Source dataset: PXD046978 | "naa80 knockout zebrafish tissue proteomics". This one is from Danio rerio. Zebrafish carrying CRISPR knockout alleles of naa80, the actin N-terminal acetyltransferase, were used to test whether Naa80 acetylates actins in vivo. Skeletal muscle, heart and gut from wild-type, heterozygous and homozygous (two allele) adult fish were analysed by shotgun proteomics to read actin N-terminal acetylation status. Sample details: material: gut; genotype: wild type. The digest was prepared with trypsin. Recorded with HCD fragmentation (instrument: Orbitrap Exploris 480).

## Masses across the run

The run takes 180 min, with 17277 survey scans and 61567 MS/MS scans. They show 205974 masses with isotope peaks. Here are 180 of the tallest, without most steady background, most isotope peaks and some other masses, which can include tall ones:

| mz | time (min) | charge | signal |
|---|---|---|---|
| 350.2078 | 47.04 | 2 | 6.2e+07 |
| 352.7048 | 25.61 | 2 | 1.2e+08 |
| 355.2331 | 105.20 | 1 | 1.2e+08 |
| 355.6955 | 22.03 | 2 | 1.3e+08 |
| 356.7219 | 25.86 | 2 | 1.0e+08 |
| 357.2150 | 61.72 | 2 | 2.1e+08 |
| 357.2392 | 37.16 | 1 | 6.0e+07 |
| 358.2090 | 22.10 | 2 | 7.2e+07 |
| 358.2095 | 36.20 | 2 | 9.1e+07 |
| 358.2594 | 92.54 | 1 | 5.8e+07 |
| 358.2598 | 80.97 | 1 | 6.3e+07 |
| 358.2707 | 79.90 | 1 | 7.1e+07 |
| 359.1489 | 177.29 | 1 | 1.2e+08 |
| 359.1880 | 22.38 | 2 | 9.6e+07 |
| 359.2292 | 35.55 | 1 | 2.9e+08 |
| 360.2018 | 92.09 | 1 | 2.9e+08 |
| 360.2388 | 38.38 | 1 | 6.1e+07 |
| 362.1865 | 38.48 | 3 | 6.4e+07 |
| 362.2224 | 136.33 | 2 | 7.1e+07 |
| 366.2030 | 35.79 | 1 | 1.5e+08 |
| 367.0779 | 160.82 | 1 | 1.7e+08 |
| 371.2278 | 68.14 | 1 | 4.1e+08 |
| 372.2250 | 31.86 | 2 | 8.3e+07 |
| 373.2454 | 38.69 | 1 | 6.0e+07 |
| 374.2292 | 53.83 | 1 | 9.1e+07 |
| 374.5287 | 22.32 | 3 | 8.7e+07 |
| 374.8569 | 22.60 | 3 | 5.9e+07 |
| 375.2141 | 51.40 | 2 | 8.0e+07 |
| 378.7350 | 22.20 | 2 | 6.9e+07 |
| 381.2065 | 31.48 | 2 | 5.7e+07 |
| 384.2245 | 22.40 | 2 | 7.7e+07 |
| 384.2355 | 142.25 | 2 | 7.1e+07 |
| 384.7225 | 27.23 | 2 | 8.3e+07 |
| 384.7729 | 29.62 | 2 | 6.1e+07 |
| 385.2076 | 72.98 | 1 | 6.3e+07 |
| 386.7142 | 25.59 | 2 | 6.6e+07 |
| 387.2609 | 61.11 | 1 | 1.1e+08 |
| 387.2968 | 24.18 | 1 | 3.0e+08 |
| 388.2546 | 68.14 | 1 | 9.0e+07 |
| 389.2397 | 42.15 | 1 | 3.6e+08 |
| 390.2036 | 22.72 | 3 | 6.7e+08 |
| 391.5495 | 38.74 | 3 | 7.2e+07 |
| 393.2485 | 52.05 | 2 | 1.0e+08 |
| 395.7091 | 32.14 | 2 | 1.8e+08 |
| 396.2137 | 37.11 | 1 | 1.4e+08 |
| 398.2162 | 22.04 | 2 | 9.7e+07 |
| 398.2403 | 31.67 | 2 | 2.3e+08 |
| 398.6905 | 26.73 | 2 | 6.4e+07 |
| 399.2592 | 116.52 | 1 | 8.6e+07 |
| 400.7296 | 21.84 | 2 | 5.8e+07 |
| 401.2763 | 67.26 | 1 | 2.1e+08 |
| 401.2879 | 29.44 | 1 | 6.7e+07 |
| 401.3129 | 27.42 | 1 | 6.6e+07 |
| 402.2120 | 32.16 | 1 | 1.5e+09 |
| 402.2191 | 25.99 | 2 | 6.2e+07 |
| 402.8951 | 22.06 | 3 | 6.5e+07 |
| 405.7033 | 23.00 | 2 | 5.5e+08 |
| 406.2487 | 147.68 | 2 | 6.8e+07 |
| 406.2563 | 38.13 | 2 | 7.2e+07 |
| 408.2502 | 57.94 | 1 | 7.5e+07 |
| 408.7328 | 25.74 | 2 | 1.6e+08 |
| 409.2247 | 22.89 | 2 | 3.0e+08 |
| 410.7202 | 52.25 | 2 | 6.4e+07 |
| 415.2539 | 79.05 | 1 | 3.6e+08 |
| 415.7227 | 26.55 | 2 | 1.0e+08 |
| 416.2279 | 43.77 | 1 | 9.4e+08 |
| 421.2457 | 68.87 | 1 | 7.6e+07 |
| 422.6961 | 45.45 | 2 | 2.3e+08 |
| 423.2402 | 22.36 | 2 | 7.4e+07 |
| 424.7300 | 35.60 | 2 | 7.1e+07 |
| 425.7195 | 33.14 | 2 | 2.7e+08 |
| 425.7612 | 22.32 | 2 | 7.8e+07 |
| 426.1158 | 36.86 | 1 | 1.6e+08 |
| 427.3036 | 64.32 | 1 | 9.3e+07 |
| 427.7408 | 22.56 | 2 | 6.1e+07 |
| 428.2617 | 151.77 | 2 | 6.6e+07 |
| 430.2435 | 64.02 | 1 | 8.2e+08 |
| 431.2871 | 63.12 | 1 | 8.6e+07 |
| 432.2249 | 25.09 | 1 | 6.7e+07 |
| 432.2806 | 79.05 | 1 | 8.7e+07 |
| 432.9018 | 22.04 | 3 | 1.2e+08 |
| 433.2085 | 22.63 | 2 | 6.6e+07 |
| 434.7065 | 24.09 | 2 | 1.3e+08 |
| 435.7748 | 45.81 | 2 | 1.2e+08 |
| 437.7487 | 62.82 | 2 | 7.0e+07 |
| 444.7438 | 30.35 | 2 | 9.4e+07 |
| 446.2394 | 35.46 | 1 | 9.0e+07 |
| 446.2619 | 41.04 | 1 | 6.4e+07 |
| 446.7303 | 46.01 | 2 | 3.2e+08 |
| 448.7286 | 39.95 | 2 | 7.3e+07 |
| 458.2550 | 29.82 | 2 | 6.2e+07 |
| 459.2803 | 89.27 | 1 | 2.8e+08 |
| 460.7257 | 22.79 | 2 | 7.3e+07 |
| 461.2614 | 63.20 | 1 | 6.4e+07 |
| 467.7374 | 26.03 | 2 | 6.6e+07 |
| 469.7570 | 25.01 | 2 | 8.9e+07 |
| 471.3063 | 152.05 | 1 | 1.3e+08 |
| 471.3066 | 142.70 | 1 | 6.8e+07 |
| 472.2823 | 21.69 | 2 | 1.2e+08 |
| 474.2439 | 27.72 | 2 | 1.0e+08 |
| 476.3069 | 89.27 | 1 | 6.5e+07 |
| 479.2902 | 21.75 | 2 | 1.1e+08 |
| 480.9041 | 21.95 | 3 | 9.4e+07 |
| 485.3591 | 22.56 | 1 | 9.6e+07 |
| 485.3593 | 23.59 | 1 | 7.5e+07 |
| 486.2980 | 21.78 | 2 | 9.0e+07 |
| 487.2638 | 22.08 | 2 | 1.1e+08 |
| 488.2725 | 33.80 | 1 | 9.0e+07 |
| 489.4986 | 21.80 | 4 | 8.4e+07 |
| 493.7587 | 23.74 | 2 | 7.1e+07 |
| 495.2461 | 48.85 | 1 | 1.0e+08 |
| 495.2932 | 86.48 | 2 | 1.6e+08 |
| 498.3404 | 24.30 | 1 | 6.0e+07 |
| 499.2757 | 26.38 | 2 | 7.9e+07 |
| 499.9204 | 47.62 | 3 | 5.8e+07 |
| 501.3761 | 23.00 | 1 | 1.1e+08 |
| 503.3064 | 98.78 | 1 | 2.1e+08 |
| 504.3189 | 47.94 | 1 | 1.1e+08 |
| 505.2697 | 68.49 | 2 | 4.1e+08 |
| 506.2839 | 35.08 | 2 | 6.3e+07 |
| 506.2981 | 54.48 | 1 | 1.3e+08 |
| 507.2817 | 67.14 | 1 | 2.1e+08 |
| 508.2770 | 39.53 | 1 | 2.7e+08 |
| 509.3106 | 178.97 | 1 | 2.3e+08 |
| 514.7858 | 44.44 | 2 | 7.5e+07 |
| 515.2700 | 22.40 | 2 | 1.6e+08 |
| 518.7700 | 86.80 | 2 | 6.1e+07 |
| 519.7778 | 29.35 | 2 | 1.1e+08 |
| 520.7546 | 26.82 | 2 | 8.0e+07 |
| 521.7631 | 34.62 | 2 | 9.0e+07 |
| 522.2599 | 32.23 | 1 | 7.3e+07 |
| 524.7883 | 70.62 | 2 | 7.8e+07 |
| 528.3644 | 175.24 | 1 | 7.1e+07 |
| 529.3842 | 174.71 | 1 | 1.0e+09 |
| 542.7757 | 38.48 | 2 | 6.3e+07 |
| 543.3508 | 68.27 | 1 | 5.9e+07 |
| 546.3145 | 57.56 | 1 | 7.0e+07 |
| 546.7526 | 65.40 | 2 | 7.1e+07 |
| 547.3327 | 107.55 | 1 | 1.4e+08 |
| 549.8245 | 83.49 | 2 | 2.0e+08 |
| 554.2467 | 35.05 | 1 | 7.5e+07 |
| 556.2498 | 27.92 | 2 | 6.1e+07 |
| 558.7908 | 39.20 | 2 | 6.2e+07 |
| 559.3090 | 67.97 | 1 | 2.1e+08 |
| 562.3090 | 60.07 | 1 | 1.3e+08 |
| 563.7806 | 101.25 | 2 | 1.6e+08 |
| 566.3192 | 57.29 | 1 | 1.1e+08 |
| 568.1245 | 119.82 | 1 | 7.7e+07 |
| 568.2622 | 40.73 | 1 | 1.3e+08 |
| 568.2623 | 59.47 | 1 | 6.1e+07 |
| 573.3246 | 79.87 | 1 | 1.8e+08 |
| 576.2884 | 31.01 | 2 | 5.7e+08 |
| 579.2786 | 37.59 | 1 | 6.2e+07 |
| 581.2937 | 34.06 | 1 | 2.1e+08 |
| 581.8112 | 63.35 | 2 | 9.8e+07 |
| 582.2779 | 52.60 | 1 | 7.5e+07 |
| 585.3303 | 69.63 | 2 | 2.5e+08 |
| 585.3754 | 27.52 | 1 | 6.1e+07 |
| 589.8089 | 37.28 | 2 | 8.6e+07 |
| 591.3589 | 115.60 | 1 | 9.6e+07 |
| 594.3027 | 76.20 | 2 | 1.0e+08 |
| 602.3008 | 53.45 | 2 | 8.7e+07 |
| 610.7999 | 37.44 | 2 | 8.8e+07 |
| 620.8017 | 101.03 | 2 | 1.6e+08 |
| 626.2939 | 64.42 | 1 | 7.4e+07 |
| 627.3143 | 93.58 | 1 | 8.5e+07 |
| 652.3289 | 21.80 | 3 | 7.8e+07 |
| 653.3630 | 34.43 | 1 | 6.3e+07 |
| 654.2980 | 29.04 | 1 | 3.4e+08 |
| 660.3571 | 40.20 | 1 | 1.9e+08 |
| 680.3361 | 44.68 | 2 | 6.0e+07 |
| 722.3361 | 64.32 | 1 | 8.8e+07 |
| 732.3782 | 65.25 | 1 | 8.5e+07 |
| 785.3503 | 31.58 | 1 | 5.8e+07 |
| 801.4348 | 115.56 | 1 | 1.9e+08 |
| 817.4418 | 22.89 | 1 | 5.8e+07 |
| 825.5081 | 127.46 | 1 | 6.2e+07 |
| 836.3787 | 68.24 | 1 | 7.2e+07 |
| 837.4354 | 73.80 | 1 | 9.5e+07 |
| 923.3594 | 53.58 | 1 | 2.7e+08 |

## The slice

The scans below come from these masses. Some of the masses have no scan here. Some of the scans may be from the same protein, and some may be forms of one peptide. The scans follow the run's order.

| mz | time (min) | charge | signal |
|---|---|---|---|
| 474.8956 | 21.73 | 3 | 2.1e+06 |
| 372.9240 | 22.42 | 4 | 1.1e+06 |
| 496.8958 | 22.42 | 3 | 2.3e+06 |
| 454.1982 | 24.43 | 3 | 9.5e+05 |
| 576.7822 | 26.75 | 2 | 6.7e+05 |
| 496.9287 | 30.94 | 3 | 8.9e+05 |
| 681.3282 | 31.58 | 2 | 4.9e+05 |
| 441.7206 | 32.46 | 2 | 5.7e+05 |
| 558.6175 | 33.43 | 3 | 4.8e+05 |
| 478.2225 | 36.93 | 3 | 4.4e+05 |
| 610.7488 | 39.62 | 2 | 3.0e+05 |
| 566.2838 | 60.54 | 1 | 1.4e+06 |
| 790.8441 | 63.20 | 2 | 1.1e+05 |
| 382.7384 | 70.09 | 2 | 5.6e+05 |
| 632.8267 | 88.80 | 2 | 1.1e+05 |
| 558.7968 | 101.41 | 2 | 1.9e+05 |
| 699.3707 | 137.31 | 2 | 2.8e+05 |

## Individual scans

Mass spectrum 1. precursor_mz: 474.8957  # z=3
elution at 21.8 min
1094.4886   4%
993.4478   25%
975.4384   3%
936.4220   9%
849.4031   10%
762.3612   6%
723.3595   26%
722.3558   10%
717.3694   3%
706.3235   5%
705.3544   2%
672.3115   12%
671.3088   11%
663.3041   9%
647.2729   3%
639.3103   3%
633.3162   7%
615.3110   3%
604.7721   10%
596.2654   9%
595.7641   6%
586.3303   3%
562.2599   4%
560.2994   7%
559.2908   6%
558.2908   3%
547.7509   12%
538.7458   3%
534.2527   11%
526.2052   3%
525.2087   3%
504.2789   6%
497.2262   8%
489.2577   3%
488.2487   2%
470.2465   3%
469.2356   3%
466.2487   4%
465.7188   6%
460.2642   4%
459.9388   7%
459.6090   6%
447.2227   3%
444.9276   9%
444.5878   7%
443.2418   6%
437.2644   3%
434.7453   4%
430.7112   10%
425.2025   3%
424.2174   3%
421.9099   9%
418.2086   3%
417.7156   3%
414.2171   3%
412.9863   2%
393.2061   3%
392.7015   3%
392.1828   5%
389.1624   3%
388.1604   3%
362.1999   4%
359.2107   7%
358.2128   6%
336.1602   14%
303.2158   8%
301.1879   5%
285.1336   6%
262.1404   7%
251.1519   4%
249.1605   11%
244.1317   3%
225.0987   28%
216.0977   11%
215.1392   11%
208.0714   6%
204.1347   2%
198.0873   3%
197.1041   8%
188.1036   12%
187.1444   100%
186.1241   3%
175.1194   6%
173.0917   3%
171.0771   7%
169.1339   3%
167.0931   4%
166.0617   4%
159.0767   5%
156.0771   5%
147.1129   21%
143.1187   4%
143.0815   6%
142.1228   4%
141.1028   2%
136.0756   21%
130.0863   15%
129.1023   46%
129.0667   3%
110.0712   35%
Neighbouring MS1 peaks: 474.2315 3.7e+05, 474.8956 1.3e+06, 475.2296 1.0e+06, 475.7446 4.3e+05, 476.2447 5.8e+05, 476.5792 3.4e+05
Proposed sequence: TINTGSSEENKDK
Probability: 0.99
Fragment annotation: y1 = 147.1129, y2 = 262.1404, y4 = 504.2789, y5 = 633.3162, y6 = 762.3612, y7 = 849.4031, y7^2+ = 425.2025, y8 = 936.4220, y9 = 993.4478, y9^2+ = 497.2262, y10 = 1094.4886, y10^2+ = 547.7509, y11^2+ = 604.7721, b2 = 215.1392, y1-H2O = 129.1023, y1-NH3 = 130.0863, y2-H2O = 244.1317, y5-H2O = 615.3110, y9-H2O = 975.4384, y10-H2O^2+ = 538.7458, y11-H2O^2+ = 595.7641, y11-NH3^2+ = 596.2654, b5-H2O = 469.2356, a2 = 187.1444, a3 = 301.1879

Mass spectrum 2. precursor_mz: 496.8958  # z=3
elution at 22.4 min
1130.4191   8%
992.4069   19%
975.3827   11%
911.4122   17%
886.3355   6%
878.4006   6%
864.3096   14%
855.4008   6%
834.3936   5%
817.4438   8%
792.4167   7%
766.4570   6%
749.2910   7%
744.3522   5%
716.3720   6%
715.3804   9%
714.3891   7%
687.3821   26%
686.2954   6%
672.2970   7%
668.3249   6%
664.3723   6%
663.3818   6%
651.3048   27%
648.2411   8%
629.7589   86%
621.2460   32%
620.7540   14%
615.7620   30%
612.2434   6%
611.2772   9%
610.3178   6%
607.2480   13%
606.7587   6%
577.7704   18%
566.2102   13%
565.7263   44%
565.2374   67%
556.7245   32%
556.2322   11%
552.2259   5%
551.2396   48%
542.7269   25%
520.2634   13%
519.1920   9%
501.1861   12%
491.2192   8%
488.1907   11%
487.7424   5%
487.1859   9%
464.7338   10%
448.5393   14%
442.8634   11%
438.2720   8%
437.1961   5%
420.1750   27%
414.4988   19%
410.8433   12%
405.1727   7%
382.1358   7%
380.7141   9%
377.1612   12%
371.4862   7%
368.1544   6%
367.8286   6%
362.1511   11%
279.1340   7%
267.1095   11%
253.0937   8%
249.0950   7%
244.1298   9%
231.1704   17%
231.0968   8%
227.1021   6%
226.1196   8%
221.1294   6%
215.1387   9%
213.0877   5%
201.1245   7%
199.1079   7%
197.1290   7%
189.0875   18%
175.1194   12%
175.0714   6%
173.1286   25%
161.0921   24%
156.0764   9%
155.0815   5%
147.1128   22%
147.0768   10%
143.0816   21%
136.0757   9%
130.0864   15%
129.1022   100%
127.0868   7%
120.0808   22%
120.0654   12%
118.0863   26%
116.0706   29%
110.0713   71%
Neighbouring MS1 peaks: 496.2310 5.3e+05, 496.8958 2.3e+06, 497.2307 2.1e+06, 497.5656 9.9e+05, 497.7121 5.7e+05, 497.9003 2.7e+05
Proposed sequence: KDETHEHDHEIV
Probability: 0.99
Fragment annotation: y1 = 118.0863, y2 = 231.1704, y7 = 878.4006, b2 = 244.1298, b5 = 611.2772, b8 = 992.4069, b9^2+ = 565.2374, b10^2+ = 629.7589, b11^2+ = 686.2954, b2-H2O = 226.1196, b2-NH3 = 227.1021, b6-NH3^2+ = 362.1511, b8-NH3 = 975.3827, b8-NH3^2+ = 488.1907, b9-H2O^2+ = 556.2322, b9-NH3^2+ = 556.7245, b10-H2O^2+ = 620.7540, b10-NH3^2+ = 621.2460, prec-NH3^3+ = 491.2192, int. ETH = 368.1544, int. EHD = 382.1358, int. HEHD = 519.1920, H immonium = 110.0713

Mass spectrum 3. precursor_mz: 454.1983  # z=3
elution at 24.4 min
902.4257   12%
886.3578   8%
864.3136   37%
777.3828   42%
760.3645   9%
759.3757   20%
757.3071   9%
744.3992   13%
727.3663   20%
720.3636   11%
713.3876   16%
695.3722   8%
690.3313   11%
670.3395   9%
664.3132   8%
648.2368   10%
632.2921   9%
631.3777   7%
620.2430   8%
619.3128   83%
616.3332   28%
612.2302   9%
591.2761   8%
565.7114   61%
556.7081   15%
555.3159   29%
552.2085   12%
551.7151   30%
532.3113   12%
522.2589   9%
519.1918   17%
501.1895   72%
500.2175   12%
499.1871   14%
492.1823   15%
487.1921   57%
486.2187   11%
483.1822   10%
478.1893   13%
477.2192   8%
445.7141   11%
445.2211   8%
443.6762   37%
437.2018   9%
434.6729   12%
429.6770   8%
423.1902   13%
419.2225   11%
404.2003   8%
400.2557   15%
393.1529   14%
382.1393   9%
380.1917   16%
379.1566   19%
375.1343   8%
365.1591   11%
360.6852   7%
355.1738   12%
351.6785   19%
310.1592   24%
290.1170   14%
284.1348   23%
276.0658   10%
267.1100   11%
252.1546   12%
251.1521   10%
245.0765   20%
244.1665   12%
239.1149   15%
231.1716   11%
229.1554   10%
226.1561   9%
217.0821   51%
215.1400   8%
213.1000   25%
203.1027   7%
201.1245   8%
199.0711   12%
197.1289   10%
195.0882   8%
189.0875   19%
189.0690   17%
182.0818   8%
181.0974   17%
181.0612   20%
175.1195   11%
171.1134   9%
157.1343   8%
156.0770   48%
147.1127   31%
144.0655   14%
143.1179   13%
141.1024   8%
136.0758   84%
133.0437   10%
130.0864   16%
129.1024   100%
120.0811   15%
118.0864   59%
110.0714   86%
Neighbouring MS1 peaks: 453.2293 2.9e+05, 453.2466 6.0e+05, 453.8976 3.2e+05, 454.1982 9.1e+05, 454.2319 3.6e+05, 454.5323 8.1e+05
Against scan 2, this peptide measures about 128.09 Da lighter. Shared peaks include that scan's y1 and y2. Shifted by that mass, divided by the ion's charge: that scan's b5 to 483.1822 (b4 here), b8 to 864.3136 (b7 here), b9^2+ to 501.1895 (b8^2+ here), b10^2+ to 565.7114 (b9^2+ here).
Proposed sequence: DETHEHDHEIV
Probability: 0.99
Fragment annotation: y1 = 118.0864, y2 = 231.1716, b2 = 245.0765, b4 = 483.1822, b5 = 612.2302, b7 = 864.3136, b8^2+ = 501.1895, b9^2+ = 565.7114, b8-H2O^2+ = 492.1823, b9-H2O^2+ = 556.7081, a2 = 217.0821, int. HEI = 380.1917, int. EHD = 382.1393, int. HEHD = 519.1918, H immonium = 110.0714

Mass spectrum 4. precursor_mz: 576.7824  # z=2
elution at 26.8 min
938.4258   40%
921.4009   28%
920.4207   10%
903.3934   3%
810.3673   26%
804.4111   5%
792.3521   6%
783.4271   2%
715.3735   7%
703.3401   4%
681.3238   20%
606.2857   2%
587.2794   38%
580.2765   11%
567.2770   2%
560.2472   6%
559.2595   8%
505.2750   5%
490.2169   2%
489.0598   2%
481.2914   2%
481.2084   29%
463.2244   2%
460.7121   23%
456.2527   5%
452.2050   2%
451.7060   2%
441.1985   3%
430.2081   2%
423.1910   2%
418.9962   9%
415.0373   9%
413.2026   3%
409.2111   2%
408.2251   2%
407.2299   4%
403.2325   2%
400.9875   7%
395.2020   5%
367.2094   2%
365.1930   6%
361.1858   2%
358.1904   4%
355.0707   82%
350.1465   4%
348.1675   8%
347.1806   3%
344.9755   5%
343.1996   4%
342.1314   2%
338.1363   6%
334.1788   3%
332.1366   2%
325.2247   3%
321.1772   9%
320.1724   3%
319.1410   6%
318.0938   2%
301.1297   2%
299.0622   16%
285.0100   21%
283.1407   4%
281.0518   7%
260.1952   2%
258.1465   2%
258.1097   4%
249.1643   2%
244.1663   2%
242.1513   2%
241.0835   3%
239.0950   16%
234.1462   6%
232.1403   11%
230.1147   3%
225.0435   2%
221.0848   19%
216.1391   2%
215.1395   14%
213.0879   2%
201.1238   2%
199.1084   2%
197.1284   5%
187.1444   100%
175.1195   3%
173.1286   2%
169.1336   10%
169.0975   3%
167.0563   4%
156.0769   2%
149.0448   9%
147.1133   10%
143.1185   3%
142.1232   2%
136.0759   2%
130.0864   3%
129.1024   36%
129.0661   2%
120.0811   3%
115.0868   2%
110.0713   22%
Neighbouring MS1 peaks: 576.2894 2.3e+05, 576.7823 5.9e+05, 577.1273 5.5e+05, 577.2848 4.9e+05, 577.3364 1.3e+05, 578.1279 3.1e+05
Proposed sequence: TIQETVC[+57.0215]SSK
Probability: 0.99
Fragment annotation: y1 = 147.1133, y2 = 234.1462, y3 = 321.1772, y4 = 481.2084, y5 = 580.2765, y6 = 681.3238, y7 = 810.3673, y8 = 938.4258, b2 = 215.1395, b3 = 343.1996, y1-H2O = 129.1024, y1-NH3 = 130.0864, y7-H2O = 792.3521, y8-H2O = 920.4207, y8-NH3 = 921.4009, y8-H2O^2+ = 460.7121, b2-H2O = 197.1284, a2 = 187.1444

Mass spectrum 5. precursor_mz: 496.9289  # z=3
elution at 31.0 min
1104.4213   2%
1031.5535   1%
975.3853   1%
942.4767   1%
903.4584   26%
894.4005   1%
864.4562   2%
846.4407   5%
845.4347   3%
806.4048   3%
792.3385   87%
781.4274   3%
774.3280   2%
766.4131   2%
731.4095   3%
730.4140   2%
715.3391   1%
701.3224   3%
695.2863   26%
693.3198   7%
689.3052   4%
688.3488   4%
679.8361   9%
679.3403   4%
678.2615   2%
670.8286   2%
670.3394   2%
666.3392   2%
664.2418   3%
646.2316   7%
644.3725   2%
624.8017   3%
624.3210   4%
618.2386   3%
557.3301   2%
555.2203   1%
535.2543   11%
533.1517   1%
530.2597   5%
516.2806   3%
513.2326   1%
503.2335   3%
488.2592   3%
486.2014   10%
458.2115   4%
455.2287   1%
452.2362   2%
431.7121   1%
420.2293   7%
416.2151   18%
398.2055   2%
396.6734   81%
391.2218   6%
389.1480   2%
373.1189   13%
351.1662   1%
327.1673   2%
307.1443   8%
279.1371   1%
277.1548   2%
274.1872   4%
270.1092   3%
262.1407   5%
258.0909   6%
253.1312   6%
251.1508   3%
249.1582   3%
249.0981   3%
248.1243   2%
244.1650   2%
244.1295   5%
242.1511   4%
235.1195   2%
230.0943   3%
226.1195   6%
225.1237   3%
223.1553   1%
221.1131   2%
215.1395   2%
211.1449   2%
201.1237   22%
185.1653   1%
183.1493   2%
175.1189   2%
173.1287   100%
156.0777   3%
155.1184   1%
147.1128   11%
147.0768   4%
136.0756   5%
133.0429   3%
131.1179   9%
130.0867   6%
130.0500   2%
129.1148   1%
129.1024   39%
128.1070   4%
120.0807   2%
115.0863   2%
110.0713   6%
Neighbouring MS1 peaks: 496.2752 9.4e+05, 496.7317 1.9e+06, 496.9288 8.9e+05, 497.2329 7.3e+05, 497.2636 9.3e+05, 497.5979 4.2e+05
Proposed sequence: IQTDKPIYNPGDK
Probability: 0.99
Fragment annotation: y1 = 147.1128, y2 = 262.1407, y4 = 416.2151, y5 = 530.2597, y6 = 693.3198, y7 = 806.4048, y8 = 903.4584, y8^2+ = 452.2362, y9 = 1031.5535, y9^2+ = 516.2806, y11^2+ = 624.3210, y12^2+ = 688.3488, b2 = 242.1511, y1-H2O = 129.1024, y1-NH3 = 130.0867, y2-H2O = 244.1295, y4-H2O = 398.2055, y5-NH3 = 513.2326, y12-H2O^2+ = 679.3403, y12-NH3^2+ = 679.8361, b2-NH3 = 225.1237, b6-NH3 = 666.3392, Y immonium = 136.0756

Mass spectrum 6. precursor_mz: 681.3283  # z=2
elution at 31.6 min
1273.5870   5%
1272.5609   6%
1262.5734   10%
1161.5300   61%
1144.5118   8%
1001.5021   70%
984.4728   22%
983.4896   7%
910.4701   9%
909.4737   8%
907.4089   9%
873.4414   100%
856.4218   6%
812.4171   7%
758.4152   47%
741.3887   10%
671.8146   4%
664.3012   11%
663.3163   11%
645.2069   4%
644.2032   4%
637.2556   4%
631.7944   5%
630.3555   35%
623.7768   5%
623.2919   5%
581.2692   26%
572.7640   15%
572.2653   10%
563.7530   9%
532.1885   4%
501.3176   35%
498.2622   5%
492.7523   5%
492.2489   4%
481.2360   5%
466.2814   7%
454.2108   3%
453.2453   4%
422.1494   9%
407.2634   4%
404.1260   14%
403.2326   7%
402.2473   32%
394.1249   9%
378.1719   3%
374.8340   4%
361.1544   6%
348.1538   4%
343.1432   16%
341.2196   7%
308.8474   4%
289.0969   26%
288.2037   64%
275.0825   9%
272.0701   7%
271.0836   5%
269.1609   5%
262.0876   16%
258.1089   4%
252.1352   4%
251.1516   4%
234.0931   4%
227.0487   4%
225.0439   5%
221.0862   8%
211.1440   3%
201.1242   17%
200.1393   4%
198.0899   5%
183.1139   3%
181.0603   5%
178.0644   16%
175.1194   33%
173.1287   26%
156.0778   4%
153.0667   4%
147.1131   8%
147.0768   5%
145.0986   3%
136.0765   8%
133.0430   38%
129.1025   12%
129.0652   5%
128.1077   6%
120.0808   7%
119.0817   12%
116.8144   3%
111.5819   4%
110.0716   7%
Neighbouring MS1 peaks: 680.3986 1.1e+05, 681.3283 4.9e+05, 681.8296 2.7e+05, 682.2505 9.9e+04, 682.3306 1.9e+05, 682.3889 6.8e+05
Proposed sequence: VTC[+57.0215]QDQEVNIR
Probability: 0.99
Fragment annotation: y1 = 175.1194, y2 = 288.2037, y3 = 402.2473, y4 = 501.3176, y5 = 630.3555, y6 = 758.4152, y7 = 873.4414, y8 = 1001.5021, y9 = 1161.5300, y9^2+ = 581.2692, y10 = 1262.5734, y10^2+ = 631.7944, b2 = 201.1242, b3 = 361.1544, y6-NH3 = 741.3887, y7-NH3 = 856.4218, y8-H2O = 983.4896, y8-NH3 = 984.4728, y8-H2O^2+ = 492.2489, y9-NH3 = 1144.5118, y9-H2O^2+ = 572.2653, y9-NH3^2+ = 572.7640, b2-H2O = 183.1139, b3-H2O = 343.1432, a2 = 173.1287, int. TC[+57.0215]-CO = 234.0931, int. QE = 258.1089, int. TC[+57.0215] = 262.0876, int. C[+57.0215]Q = 289.0969, int. C[+57.0215]QD = 404.1260, C(cam) immonium = 133.0430

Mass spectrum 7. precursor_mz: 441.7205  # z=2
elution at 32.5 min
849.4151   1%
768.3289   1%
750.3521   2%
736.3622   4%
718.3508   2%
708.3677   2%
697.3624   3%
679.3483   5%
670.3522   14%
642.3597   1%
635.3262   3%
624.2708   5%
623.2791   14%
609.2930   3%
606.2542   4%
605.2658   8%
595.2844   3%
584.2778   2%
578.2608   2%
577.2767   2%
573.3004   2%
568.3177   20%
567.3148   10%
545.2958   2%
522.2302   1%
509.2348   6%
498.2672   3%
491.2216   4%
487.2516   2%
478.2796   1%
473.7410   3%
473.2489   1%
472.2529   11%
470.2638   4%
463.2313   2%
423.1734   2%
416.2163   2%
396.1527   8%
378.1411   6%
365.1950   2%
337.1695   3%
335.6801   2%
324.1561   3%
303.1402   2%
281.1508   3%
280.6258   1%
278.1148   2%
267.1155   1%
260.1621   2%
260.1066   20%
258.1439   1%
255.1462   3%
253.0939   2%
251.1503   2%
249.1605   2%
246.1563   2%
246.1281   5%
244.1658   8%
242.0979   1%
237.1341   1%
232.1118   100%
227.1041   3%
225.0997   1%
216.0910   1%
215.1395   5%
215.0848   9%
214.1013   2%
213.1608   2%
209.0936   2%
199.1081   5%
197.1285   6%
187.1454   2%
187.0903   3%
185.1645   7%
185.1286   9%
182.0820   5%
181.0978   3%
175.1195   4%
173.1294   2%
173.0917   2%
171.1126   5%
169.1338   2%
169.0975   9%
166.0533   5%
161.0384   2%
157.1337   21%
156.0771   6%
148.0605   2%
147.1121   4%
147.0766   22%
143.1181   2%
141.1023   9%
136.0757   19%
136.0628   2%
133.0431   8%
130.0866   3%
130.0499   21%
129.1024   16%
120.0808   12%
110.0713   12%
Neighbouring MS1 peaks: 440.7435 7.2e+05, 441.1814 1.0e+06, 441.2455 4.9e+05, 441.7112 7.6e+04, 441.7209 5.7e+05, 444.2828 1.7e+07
Proposed sequence: EEHLNIQ
Probability: 0.85
Fragment annotation: y1 = 147.0766, y2 = 260.1621, b3 = 396.1527, b4 = 509.2348, b5 = 623.2791, b6 = 736.3622, y1-NH3 = 130.0499, y4-NH3 = 470.2638, b3-H2O = 378.1411, b4-H2O = 491.2216, b5-H2O = 605.2658, b5-NH3 = 606.2542, b5-H2O^2+ = 303.1402, b6-H2O = 718.3508, a5 = 595.2844, a6 = 708.3677, H immonium = 110.0713

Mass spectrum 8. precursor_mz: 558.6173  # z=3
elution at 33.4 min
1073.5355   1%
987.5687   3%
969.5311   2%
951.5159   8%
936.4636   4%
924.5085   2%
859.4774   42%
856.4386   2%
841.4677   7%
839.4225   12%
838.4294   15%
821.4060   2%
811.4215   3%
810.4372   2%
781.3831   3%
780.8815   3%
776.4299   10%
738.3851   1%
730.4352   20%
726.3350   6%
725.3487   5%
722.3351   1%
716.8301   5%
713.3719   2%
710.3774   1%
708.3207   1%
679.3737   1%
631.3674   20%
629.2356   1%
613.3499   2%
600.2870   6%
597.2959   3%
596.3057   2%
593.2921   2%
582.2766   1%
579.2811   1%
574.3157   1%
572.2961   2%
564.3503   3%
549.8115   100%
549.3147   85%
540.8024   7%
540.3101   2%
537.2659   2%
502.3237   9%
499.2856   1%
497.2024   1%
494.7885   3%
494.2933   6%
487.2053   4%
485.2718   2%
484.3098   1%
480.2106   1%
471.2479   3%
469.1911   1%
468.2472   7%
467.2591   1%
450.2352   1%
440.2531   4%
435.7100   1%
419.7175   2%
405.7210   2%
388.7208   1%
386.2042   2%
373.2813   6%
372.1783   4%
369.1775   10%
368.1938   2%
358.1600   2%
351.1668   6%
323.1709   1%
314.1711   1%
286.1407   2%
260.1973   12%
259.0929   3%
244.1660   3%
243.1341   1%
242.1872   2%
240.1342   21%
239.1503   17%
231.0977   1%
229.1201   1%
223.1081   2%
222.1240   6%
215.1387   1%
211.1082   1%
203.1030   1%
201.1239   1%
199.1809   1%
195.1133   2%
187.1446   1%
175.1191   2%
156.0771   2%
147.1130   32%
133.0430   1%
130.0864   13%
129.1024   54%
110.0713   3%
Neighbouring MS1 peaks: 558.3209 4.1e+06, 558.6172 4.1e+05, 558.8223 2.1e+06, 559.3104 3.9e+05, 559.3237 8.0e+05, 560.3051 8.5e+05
Proposed sequence: IKTEEHC[+57.0215]PDYIIR
Probability: 0.90
Fragment annotation: y1 = 175.1191, y4 = 564.3503, y5 = 679.3737, y6 = 776.4299, y6^2+ = 388.7208, y7 = 936.4636, y8 = 1073.5355, y8^2+ = 537.2659, y11^2+ = 716.8301, y12^2+ = 780.8815, b2 = 242.1872, b6 = 738.3851, y11-NH3^2+ = 708.3207, H immonium = 110.0713, C(cam) immonium = 133.0430, y12^2+ iso1 = 781.3831
Likely also present: QKEVEELIK (2+, m/z 558.32): y1 = 147.1130, y2 = 260.1973, y3 = 373.2813, b3 = 386.2042, b4 = 485.2718, y4 = 502.3237, y5 = 631.3674, y6 = 730.4352, b7 = 856.4386, y7 = 859.4774, b8 = 969.5311, y8 = 987.5687

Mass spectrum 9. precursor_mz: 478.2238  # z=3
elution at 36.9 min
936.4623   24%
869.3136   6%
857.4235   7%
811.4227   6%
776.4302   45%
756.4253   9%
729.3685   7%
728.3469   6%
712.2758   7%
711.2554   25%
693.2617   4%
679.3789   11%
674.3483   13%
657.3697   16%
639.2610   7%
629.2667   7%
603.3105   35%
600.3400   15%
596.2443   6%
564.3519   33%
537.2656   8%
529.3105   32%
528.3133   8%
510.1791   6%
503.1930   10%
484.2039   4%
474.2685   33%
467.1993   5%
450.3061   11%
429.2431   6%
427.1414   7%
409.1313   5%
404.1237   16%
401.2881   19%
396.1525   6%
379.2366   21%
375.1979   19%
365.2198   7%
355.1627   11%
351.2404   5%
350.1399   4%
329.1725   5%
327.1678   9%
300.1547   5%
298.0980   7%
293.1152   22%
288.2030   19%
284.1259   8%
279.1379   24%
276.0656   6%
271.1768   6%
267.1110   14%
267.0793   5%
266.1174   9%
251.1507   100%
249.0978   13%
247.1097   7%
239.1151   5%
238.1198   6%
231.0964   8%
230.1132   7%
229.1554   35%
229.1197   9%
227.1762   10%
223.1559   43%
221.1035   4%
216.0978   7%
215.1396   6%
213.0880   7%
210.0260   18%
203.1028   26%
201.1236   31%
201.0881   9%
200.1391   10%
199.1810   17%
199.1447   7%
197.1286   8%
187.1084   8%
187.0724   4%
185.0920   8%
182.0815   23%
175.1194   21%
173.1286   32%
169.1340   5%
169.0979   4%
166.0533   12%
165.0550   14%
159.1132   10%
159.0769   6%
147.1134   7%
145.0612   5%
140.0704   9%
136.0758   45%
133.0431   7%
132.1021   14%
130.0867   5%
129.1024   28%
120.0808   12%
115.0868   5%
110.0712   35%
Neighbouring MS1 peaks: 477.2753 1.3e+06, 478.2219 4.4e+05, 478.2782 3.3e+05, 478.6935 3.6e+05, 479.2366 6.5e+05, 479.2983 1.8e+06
Compared with scan 8, the neutral mass is about 241.18 Da lighter. The peaks in common include that scan's y1, y4, y5, y6, y7 and y8^2+.
Proposed sequence: TEEHC[+57.0215]PDYIIR
Probability: 0.99
Fragment annotation: y1 = 175.1194, y2 = 288.2030, y3 = 401.2881, y4 = 564.3519, y5 = 679.3789, y6 = 776.4302, y7 = 936.4623, y8^2+ = 537.2656, b2 = 231.0964, b7 = 869.3136, y2-NH3 = 271.1768, b2-H2O = 213.0880, a2 = 203.1028, int. EEH = 396.1525, int. EHC[+57.0215]-H2O = 409.1313, int. EHC[+57.0215] = 427.1414, int. HC[+57.0215]PD = 510.1791, H immonium = 110.0712, C(cam) immonium = 133.0431, Y immonium = 136.0758

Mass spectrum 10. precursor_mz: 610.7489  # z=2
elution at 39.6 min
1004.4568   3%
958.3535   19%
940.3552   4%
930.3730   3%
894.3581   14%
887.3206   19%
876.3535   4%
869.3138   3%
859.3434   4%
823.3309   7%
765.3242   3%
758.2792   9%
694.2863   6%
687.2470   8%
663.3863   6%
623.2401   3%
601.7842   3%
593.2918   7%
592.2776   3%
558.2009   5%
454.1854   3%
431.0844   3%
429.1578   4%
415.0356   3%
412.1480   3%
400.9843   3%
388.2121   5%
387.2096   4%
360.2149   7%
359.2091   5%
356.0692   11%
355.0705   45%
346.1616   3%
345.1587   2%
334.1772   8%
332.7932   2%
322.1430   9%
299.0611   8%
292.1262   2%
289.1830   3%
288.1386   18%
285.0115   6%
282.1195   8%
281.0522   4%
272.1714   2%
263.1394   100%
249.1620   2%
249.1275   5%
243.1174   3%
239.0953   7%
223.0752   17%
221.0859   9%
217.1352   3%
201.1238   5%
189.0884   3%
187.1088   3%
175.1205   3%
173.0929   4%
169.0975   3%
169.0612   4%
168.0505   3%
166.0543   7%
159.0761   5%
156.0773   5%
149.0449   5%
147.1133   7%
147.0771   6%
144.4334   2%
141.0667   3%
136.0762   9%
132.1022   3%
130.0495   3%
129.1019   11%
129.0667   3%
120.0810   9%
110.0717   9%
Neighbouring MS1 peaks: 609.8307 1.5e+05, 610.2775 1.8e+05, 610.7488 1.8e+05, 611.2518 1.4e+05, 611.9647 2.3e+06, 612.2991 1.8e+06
Proposed sequence: SGHM[+15.9949]EEAEAPF
Probability: 0.99
Fragment annotation: y2 = 263.1394, y3 = 334.1772, b3 = 282.1195, b4 = 429.1578, b5 = 558.2009, b6 = 687.2470, b7 = 758.2792, b8 = 887.3206, b9 = 958.3535, b6-CH4SO = 623.2401, b8-H2O = 869.3138, b9-CH4SO = 894.3581, b9-H2O = 940.3552, H immonium = 110.0717, F immonium = 120.0810

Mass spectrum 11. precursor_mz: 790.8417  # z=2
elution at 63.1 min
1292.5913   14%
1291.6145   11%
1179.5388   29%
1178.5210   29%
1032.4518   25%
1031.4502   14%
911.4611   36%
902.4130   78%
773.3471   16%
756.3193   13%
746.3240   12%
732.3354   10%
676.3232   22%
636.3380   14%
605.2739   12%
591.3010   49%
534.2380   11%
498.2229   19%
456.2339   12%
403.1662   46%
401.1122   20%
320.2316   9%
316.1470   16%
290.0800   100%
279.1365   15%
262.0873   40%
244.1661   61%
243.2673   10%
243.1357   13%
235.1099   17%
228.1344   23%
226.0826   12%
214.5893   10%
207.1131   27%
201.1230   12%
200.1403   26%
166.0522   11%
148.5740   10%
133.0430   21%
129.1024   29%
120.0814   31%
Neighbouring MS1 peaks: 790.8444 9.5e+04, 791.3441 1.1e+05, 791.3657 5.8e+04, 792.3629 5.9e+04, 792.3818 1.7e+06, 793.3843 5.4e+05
Proposed sequence: C[+57.0215]EIFEPEAAEEEK
Probability: 0.99
Fragment annotation: y4 = 534.2380, y5 = 605.2739, y6 = 676.3232, y8 = 902.4130, y9 = 1031.4502, y10 = 1178.5210, y11 = 1291.6145, b2 = 290.0800, b3 = 403.1662, y1-H2O = 129.1024, a1 = 133.0430, a2 = 262.0873, int. EI = 243.1357, int. PEAAE = 498.2229, F immonium = 120.0814

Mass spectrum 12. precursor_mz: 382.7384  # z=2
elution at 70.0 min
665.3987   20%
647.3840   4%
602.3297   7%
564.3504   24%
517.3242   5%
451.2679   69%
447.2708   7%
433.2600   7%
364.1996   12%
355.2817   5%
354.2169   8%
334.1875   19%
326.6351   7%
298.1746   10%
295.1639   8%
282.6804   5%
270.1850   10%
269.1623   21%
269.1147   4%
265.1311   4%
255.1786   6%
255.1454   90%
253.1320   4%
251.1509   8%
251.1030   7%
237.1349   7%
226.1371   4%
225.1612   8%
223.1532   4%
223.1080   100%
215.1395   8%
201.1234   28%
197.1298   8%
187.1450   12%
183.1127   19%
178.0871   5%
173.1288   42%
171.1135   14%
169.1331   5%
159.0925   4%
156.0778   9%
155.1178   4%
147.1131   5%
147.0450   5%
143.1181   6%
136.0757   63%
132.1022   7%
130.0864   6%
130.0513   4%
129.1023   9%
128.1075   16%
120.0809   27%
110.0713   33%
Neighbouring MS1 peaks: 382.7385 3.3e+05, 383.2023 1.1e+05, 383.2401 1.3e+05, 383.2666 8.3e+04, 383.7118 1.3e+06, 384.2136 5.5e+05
Proposed sequence: SIPIVVH
Probability: 0.95
Fragment annotation: y1 = 156.0778, y2 = 255.1454, y3 = 354.2169, y5 = 564.3504, y5^2+ = 282.6804, b2 = 201.1234, b3 = 298.1746, y2-H2O = 237.1349, b2-H2O = 183.1127, a2 = 173.1288, a3 = 270.1850, H immonium = 110.0713

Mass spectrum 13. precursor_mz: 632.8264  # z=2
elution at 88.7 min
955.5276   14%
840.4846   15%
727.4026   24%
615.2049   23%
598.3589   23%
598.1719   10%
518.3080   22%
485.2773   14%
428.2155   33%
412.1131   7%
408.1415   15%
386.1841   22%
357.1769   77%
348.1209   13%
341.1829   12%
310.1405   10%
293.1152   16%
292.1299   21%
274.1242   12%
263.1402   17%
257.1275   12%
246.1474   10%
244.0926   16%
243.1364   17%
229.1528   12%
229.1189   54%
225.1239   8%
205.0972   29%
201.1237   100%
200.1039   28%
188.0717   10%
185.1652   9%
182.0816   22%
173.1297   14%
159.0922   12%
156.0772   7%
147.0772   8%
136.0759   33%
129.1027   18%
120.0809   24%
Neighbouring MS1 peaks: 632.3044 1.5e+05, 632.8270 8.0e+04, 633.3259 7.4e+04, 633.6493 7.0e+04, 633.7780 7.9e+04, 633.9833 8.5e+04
Proposed sequence: KNEILELDQY
Probability: 0.99
Fragment annotation: y1 = 182.0816, y2 = 310.1405, b4 = 485.2773, b5 = 598.3589, b6 = 727.4026, b7 = 840.4846, b8 = 955.5276, y2-H2O = 292.1299, y2-NH3 = 293.1152, y3-NH3 = 408.1415, int. NEI = 357.1769, Y immonium = 136.0759

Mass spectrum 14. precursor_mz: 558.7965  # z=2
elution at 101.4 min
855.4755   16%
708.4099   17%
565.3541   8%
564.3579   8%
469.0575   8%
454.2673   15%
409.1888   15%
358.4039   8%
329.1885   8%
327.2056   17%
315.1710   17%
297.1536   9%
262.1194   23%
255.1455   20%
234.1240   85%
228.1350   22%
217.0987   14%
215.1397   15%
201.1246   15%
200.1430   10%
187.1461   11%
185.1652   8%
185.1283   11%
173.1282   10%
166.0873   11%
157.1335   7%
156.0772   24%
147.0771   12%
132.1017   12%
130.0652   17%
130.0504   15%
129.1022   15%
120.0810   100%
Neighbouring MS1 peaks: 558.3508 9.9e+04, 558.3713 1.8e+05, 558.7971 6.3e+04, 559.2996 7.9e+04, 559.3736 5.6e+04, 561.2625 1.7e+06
Proposed sequence: NFFSGPIVVH
Probability: 0.99
Fragment annotation: y1 = 156.0772, y2 = 255.1455, y5 = 564.3579, y7 = 708.4099, y8 = 855.4755, b2 = 262.1194, b3 = 409.1888, a2 = 234.1240, F immonium = 120.0810

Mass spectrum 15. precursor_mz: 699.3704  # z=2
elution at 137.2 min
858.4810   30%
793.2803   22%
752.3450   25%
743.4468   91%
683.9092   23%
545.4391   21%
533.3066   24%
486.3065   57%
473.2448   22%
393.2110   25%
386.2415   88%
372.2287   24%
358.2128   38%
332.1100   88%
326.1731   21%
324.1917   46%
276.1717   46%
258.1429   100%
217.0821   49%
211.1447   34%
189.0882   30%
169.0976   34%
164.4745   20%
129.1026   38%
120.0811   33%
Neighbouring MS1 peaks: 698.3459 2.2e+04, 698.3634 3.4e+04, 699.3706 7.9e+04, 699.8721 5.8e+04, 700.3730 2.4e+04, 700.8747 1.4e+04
Proposed sequence: [-17.0265]-QIVSEDPLFKPAA
Probability: 0.99
Fragment annotation: y3 = 258.1429, y4 = 386.2415, y5 = 533.3066, y7 = 743.4468, y7^2+ = 372.2287, y8 = 858.4810, b3 = 324.1917, b7 = 752.3450, b4-H2O = 393.2110, int. PA = 169.0976, int. SE-CO = 189.0882, int. PL = 211.1447, int. SE = 217.0821, int. FK = 276.1717, int. DPL = 326.1731, int. SED = 332.1100, int. PLF = 358.2128, int. PLFK = 486.3065, F immonium = 120.0811

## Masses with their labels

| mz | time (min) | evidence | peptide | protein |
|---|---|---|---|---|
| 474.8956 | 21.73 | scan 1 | TINTGSSEENKDK | ptprc |
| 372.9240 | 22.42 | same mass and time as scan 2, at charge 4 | KDETHEHDHEIV | fetub |
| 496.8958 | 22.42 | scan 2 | KDETHEHDHEIV | fetub |
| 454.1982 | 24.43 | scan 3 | DETHEHDHEIV | fetub |
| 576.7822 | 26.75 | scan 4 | TIQETVC[+57.0215]SSK | fetub |
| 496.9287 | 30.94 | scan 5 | IQTDKPIYNPGDK | c3b.2 |
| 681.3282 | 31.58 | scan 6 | VTC[+57.0215]QDQEVNIR | c3b.2 |
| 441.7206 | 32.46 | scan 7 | EEHLNIQ | fetub |
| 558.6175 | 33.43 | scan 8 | IKTEEHC[+57.0215]PDYIIR | ptprc |
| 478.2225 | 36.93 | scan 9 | TEEHC[+57.0215]PDYIIR | ptprc |
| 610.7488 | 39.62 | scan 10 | SGHM[+15.9949]EEAEAPF | c3b.2 |
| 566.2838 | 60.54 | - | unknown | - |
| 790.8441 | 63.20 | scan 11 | C[+57.0215]EIFEPEAAEEEK | fetub |
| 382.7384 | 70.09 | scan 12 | SIPIVVH | ptprc |
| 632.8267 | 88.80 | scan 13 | KNEILELDQY | ptprc |
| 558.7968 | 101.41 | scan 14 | NFFSGPIVVH | ptprc |
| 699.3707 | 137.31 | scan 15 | [-17.0265]-QIVSEDPLFKPAA | fetub |

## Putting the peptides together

- Scans 1, 8, 9, 12, 13 and 14: 6 peptides of Receptor-type tyrosine-protein phosphatase C isoform X1 (ptprc, A0AC58II58). These scans cover residues 1000-1012, 1060-1069, 1174-1186, 1325-1334 and 1372-1378 of its 1542 residues.
- Scans 2, 3, 4, 7, 11 and 15: 6 peptides of Fetuin B (fetub, E7FE90). These scans cover residues 204-213, 246-265, 371-382 and 487-499 of its 499 residues.
- Scans 5, 6 and 10: 3 peptides of Complement component c3b, tandem duplicate 2 isoform X1 (c3b.2, A0A8M3AN56). These scans cover residues 152-164, 1239-1249 and 1325-1335 of its 1769 residues.